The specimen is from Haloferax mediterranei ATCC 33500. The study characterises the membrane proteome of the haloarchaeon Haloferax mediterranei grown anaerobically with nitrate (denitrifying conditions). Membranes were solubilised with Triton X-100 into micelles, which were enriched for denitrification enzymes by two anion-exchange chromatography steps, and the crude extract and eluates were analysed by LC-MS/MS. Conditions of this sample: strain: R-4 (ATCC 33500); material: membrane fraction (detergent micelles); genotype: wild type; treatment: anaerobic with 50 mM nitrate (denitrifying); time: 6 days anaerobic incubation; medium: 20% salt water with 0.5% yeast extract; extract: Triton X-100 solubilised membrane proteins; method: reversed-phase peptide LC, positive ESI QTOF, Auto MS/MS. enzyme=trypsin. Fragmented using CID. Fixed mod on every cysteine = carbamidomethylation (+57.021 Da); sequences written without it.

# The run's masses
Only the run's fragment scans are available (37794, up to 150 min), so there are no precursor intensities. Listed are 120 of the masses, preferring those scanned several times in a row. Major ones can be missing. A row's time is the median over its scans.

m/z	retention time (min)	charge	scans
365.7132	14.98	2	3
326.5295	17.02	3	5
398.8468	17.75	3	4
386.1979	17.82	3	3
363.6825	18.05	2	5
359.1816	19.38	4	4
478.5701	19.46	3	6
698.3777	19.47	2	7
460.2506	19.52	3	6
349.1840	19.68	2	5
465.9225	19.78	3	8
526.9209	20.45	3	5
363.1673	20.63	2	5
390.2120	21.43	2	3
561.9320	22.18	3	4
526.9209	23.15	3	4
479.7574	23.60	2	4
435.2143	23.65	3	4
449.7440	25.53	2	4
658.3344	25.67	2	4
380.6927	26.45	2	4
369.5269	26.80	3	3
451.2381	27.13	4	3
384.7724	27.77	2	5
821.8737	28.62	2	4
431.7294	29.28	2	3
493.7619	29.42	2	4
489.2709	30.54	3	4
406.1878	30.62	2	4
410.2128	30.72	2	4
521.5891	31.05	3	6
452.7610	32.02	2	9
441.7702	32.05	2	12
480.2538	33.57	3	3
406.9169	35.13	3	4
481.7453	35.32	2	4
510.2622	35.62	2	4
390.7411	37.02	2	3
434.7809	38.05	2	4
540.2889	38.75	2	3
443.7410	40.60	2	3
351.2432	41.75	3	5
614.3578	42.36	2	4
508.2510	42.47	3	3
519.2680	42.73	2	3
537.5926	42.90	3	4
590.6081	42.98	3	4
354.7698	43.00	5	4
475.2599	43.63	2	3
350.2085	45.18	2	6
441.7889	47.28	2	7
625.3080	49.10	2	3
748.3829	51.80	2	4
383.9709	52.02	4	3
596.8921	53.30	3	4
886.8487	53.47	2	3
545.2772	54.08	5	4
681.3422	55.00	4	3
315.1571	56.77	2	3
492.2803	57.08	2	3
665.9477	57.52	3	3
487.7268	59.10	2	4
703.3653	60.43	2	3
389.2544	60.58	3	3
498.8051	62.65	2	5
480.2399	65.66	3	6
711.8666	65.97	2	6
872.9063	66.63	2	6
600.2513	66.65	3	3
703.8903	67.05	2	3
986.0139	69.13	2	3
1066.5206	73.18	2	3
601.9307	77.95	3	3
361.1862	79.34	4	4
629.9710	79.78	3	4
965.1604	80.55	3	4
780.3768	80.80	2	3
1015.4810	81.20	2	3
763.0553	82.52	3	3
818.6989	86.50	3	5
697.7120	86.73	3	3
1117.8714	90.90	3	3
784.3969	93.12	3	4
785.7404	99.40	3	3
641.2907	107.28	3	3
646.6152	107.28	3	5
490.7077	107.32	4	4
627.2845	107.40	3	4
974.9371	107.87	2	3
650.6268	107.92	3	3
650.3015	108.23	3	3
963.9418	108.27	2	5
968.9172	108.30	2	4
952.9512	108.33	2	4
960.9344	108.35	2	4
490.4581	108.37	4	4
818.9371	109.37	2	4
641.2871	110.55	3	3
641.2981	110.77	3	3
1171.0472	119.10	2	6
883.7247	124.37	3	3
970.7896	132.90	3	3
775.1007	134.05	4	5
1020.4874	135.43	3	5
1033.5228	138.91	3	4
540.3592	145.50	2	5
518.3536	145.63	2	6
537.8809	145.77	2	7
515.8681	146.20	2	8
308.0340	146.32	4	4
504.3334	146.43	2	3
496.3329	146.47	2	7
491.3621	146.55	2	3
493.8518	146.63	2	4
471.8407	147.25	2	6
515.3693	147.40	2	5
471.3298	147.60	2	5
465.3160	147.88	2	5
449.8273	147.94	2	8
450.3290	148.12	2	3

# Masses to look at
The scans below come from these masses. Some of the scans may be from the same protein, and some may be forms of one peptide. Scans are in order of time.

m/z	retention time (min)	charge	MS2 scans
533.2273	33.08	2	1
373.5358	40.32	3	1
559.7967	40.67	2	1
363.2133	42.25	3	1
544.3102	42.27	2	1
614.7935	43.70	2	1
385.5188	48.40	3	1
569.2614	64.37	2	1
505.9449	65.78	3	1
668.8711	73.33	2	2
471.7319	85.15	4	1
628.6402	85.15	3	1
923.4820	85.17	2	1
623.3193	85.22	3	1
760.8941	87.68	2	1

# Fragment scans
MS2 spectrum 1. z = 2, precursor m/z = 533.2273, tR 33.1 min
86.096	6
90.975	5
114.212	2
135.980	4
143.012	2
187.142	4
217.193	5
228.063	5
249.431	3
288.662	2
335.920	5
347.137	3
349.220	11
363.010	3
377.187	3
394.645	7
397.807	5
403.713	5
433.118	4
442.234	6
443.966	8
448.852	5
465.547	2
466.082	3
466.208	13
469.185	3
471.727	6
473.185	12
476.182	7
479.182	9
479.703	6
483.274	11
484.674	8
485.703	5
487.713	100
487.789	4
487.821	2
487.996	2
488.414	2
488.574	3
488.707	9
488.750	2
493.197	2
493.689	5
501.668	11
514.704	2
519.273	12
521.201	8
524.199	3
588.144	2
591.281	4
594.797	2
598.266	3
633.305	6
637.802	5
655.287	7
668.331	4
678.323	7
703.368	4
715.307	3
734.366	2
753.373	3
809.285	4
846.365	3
Putative peptide: unidentified

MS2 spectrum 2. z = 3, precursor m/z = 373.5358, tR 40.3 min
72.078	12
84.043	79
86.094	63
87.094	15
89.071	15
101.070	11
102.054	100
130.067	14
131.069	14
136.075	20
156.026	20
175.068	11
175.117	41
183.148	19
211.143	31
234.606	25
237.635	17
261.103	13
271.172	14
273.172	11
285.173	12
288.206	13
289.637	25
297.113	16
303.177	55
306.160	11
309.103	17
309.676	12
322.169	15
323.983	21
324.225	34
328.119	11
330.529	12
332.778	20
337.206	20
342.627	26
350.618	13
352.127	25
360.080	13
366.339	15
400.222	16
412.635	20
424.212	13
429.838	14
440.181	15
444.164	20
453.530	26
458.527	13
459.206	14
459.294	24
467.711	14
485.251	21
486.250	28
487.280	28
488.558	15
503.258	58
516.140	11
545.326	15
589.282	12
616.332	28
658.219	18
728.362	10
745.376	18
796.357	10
Putative peptide: IPLYEEAQR
Confidence: 98%
From: ABC transporter substrate-binding protein (BM92_18060, A0A059TYS0)
Marked peaks: 102.054 imm. E, 86.094 imm. L/I, 503.258 y(4), 303.177 y(2), 175.117 y(1), 324.225 b(3), 211.143 b(2), 616.332 b(5), 485.251 y(4)-H2O, 136.075 imm. Y, 183.148 a(2), 745.376 b(6), 101.070 imm. Q

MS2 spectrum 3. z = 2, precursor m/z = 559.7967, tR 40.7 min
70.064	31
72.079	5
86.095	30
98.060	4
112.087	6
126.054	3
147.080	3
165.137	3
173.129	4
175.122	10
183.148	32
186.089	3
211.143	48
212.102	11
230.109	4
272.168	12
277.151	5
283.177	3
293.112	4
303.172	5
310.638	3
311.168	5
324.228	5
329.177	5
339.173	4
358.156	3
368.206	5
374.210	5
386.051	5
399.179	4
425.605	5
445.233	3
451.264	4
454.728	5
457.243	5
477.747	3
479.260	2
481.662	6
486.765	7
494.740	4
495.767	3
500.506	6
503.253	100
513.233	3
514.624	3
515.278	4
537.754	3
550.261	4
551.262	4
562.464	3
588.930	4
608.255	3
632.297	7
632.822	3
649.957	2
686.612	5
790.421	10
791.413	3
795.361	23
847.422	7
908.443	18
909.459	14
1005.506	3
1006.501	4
The same neutral mass as scan 2, in a different charge state and at about the same time. Shared peaks include scan 2's b(2), b(3), y(1), y(2) and y(4).
Putative peptide: IPLYEEAQR
Confidence: 99%
From: ABC transporter substrate-binding protein (BM92_18060, A0A059TYS0)
Marked peaks: 503.253 y(4), 211.143 b(2), 183.148 a(2), 70.064 imm. P, 86.095 imm. L/I, 795.361 y(6), 908.443 y(7), 175.122 y(1), 632.297 y(5), 112.087 imm. R-NH3, 324.228 b(3), 277.151 int(LY), 374.210 y(3), 454.728 y(7)++, 303.172 y(2), 293.112 int(YE), 494.740 y(8)-NH3++, 1005.506 y(8)

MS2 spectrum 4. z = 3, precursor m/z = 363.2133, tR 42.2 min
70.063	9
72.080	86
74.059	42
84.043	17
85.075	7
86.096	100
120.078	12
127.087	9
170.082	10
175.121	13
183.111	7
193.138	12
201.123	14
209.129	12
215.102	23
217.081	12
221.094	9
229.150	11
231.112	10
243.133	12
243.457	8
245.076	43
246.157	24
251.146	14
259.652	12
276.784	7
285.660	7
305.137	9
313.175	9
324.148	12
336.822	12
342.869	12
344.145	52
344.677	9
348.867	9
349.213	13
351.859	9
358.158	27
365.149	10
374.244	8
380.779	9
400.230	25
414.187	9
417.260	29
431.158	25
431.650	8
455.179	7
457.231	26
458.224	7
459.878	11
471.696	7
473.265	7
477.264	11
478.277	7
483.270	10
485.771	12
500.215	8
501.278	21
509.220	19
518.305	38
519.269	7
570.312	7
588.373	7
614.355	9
Putative peptide: VDELLTK[Carbamyl]AR
Confidence: 90%
From: ABC transporter substrate-binding protein (BM92_18060, A0A059TYS0)
Marked peaks: 86.096 imm. L/I, 72.080 imm. V, 344.145 b(3), 245.076 int(DE), 74.059 imm. T, 518.305 y(4), 417.260 y(3), 358.158 int(DEL), 457.231 b(4), 400.230 y(3)-NH3, 246.157 y(2), 215.102 b(2), 501.278 y(4)-NH3, 84.043 imm. E-H2O, 251.146 y(4)-NH3++, 175.121 y(1), 259.652 y(4)++, 485.771 y(8)-H2O++, 209.129 y(3)++, 243.133 int(EL), 217.081 int(DE-CO), 614.355 y(5)-NH3, 570.312 b(5)

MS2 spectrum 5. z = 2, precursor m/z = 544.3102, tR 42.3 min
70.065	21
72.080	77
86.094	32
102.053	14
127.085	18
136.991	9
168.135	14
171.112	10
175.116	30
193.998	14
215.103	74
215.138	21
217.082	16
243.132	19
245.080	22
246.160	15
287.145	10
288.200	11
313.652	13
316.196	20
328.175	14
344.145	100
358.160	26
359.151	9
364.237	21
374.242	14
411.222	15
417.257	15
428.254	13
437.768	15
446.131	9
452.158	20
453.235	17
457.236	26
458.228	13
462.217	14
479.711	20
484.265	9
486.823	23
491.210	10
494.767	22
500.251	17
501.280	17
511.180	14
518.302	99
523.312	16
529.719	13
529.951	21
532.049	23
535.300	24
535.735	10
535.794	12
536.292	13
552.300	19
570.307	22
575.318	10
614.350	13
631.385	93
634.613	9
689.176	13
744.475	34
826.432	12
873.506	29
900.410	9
Same neutral mass as scan 4, in a different charge state and at about the same time. Recurring here: scan 4's b(2), b(3), b(4), b(5), y(1), y(2), y(3) and y(4).
Putative peptide: VDELLTK[Carbamyl]AR
Confidence: 85%
From: ABC transporter substrate-binding protein (BM92_18060, A0A059TYS0)
Marked peaks: 344.145 b(3), 518.302 y(4), 631.385 y(5), 72.080 imm. V, 215.103 b(2), 744.475 y(6), 86.094 imm. L/I, 175.116 y(1), 873.506 y(7), 358.160 int(DEL), 457.236 b(4), 535.300 prec-H2O++, 570.307 b(5), 494.767 y(8)++, 215.138 int(LT), 316.196 y(5)++, 243.132 int(EL), 552.300 b(5)-H2O, 501.280 y(4)-NH3, 417.257 y(3), 246.160 y(2), 102.053 imm. E, 428.254 y(7)-H2O++, 536.292 prec-NH3++ 13C, 614.350 y(5)-NH3, 535.794 prec-NH3++

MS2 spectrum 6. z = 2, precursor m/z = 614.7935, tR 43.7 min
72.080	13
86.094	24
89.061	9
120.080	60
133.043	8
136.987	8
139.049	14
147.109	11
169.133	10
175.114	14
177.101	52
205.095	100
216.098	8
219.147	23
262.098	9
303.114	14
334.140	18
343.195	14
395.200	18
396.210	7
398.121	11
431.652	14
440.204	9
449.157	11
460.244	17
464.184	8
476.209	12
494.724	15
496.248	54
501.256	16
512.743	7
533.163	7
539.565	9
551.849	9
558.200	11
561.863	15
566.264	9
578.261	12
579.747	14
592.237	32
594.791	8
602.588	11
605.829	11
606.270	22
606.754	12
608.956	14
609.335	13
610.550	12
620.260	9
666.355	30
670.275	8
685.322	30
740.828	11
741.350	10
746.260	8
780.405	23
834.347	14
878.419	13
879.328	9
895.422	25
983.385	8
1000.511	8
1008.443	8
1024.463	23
Putative peptide: GFEDNGITGYR
Confidence: 90%
From: ABC transporter substrate-binding protein (BM92_18060, A0A059TYS0)
Marked peaks: 205.095 b(2), 120.080 imm. F, 496.248 y(4), 177.101 a(2), 666.355 y(6), 895.422 y(8), 86.094 imm. L/I, 1024.463 y(9), 780.405 y(7), 606.270 prec-NH3++, 395.200 y(3), 334.140 b(3), 834.347 b(8), 609.335 y(5), 449.157 b(4), 512.743 y(9)++

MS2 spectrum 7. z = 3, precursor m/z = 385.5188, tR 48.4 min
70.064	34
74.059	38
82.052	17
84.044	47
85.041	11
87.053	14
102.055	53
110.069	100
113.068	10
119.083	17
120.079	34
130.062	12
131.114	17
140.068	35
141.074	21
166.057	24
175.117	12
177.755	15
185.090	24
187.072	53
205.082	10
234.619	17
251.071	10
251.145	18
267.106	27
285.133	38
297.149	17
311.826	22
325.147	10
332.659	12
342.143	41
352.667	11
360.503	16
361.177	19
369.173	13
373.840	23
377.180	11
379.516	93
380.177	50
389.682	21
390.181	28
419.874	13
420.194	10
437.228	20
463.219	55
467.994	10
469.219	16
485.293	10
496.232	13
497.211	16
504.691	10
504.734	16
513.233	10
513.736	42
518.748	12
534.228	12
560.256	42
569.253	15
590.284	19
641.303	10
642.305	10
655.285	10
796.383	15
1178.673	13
Putative peptide: QTFHWLHEG
Confidence: 99%
From: ABC transporter substrate-binding protein (BM92_18060, A0A059TYS0)
Marked peaks: 110.069 imm. H, 379.516 prec-H2O+++, 463.219 y(7)++, 187.072 y(2)-H2O, 102.055 imm. E, 84.044 imm. E-H2O, 513.736 y(8)++, 342.143 y(3), 74.059 imm. T, 120.079 imm. F, 389.682 y(6)++, 437.228 int(HWL), 497.211 b(4)-NH3, 504.734 y(8)-H2O++, 796.383 b(6)-NH3, 496.232 b(4)-H2O, 377.180 b(3), 205.082 y(2), 641.303 y(5)

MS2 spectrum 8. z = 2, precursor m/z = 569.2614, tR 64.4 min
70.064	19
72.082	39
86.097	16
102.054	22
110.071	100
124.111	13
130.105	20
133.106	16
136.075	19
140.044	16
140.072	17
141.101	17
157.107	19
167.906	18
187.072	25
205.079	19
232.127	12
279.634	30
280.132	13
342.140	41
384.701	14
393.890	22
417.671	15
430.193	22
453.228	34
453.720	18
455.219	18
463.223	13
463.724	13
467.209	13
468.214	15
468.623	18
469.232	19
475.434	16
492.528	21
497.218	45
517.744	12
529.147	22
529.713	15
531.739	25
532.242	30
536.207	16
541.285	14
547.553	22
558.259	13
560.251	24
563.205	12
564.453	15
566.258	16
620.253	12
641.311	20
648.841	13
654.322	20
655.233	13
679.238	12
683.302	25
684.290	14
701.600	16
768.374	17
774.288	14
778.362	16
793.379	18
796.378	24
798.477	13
Against scan 7, this peptide measures about 17.03 Da lighter. Recurring here: that scan's y(2), y(3), y(5) and y(7)++.
Putative peptide: [Gln->pyro-Glu]-QTFHWLHEG
Confidence: 99%
From: ABC transporter substrate-binding protein (BM92_18060, A0A059TYS0)
Marked peaks: 110.071 imm. H, 497.218 b(4), 342.140 y(3), 532.242 b(8)++ 13C, 683.302 b(5), 187.072 y(2)-H2O, 531.739 b(8)++, 796.378 b(6), 560.251 prec-H2O++, 102.054 imm. E, 641.311 y(5), 205.079 y(2), 455.219 y(4), 86.097 imm. L/I, 778.362 y(6), 463.724 y(7)++ 13C, 463.223 y(7)++

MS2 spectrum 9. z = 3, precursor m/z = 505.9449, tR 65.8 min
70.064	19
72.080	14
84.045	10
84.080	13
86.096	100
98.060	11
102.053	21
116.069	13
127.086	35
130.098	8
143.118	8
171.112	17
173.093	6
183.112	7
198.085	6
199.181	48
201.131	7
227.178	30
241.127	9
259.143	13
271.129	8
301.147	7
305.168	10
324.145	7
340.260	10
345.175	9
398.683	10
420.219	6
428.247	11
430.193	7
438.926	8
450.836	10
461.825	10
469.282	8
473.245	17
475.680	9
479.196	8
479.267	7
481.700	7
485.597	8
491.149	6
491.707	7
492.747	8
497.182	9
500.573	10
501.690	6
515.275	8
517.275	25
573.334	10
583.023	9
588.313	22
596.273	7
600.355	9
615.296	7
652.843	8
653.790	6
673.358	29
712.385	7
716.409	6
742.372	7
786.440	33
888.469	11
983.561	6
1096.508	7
Putative peptide: LGASVSIEK[Carbamyl]APWSK
Confidence: 80%
From: ABC transporter substrate-binding protein (BM92_18060, A0A059TYS0), if the peptide is right
Marked peaks: 86.096 imm. L/I, 673.358 y(12)++, 517.275 y(4), 588.313 y(5), 102.053 imm. E, 70.064 imm. P, 171.112 b(2), 72.080 imm. V, 259.143 y(4)++, 84.080 imm. K-NH3, 428.247 b(5), 888.469 y(7), 84.045 imm. E-H2O, 345.175 int(ASVS), 515.275 b(6), 143.118 a(2), 420.219 y(3)

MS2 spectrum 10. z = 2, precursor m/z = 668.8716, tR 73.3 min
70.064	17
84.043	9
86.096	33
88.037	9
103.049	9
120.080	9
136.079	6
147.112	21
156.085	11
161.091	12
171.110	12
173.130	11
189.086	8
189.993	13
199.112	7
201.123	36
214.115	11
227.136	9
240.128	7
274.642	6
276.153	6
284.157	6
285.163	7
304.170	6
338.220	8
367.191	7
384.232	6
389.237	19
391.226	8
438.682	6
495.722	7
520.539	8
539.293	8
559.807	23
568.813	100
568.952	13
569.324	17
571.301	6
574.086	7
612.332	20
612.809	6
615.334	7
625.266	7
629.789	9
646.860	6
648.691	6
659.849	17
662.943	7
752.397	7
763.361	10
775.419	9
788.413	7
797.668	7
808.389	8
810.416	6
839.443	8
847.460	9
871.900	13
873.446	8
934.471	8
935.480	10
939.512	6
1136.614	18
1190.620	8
Putative peptide: unassigned

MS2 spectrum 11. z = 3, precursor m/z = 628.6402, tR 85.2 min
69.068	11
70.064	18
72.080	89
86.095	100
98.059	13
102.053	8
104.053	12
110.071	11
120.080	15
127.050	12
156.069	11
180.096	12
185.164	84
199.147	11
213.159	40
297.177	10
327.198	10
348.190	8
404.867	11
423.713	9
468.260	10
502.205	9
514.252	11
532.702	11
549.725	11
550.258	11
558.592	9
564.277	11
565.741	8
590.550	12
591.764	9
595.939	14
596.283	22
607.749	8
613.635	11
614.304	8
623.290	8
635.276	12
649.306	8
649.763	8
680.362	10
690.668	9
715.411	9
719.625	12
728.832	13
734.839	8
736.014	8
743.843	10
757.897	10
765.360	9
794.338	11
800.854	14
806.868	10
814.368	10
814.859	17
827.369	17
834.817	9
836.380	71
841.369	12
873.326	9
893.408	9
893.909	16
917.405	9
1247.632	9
Putative peptide: unidentified

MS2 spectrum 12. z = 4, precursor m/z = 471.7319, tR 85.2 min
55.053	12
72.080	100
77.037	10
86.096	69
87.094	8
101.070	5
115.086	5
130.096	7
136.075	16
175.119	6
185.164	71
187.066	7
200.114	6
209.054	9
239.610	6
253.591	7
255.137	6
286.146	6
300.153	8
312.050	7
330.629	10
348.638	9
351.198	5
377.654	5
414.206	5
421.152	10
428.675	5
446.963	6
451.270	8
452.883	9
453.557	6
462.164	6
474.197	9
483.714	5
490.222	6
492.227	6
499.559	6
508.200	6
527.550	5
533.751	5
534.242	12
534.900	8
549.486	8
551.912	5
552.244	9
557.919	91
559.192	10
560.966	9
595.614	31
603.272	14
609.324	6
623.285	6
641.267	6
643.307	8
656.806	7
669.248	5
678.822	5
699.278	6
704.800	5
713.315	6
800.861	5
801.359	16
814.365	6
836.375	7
Putative peptide: no confident match

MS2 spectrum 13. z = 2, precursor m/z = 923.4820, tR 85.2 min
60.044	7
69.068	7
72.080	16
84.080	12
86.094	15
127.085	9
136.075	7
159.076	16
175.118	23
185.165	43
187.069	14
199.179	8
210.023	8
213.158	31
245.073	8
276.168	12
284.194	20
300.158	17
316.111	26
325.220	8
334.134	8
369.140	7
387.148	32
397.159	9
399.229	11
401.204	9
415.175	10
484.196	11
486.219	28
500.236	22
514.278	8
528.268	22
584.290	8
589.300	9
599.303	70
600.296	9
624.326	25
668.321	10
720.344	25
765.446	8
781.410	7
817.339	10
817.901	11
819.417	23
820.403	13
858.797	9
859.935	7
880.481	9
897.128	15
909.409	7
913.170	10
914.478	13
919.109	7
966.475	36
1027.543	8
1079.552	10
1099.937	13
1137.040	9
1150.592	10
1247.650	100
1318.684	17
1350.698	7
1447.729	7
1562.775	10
Putative peptide: VIADEAPALFVMNQATR
Confidence: 99%
From: ABC transporter substrate-binding protein (BM92_18060, A0A059TYS0)
Marked peaks: 1247.650 y(11), 599.303 b(6), 185.165 a(2), 966.475 y(8), 387.148 int(ADEA), 213.158 b(2), 316.111 int(ADE), 624.326 y(11)++, 720.344 y(6), 819.417 y(7), 175.118 y(1), 528.268 b(5), 284.194 b(3), 1318.684 y(12), 159.076 int(AD-CO), 72.080 imm. V, 86.094 imm. L/I, 187.069 int(AD), 914.478 prec-H2O++, 276.168 y(2), 399.229 b(4), 1150.592 y(10), 1562.775 y(14), 1079.552 y(9), 880.481 b(9), 589.300 y(5), 1027.543 b(10), 1447.729 y(13)

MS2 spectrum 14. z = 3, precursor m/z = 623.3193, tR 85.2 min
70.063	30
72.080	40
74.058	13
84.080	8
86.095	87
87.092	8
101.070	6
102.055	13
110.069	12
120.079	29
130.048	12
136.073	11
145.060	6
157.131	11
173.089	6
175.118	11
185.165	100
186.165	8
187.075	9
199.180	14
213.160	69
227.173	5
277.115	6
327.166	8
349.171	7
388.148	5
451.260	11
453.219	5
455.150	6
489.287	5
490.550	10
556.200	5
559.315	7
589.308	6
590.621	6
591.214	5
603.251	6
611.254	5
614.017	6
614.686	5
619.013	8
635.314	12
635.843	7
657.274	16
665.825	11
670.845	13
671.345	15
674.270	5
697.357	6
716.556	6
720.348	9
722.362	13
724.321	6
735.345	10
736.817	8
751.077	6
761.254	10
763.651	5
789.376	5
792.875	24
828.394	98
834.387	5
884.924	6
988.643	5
Putative peptide: unidentified

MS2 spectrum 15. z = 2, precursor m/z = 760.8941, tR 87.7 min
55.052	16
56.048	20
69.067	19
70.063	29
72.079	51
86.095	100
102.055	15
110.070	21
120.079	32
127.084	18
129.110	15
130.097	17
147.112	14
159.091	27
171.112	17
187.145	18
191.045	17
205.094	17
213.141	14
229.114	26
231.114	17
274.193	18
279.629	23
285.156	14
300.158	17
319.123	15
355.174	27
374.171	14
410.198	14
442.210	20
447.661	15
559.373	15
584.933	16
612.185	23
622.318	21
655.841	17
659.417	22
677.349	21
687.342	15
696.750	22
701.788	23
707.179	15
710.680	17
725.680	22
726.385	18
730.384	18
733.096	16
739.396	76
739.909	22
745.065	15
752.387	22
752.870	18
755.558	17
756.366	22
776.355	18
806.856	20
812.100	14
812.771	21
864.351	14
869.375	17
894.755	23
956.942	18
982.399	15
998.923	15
Putative peptide: no confident match

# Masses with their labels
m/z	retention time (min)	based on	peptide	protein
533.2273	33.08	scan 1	not assigned	-
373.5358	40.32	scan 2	IPLYEEAQR	ABC transporter substrate-binding protein (A0A059TYS0)
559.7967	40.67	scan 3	IPLYEEAQR	ABC transporter substrate-binding protein (A0A059TYS0)
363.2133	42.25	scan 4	VDELLTK[Carbamyl]AR	ABC transporter substrate-binding protein (A0A059TYS0)
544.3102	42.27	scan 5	VDELLTK[Carbamyl]AR	ABC transporter substrate-binding protein (A0A059TYS0)
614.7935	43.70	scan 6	GFEDNGITGYR	ABC transporter substrate-binding protein (A0A059TYS0)
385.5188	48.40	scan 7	QTFHWLHEG	ABC transporter substrate-binding protein (A0A059TYS0)
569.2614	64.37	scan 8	[Gln->pyro-Glu]-QTFHWLHEG	ABC transporter substrate-binding protein (A0A059TYS0)
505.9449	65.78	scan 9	LGASVSIEK[Carbamyl]APWSK (uncertain)	ABC transporter substrate-binding protein (A0A059TYS0), if the peptide is right
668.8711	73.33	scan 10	not assigned	-
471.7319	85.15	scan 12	not assigned	-
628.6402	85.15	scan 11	not assigned	-
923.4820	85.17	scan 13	VIADEAPALFVMNQATR	ABC transporter substrate-binding protein (A0A059TYS0)
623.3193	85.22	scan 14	not assigned	-
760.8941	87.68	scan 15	not assigned	-

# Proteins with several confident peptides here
- Scans 2, 3, 4, 5, 6, 7, 8 and 13: 5 peptides of ABC transporter substrate-binding protein (BM92_18060, A0A059TYS0). These scans cover residues 494-502, 511-536 and 545-564 of its 564 residues. Scan 9 may belong here too.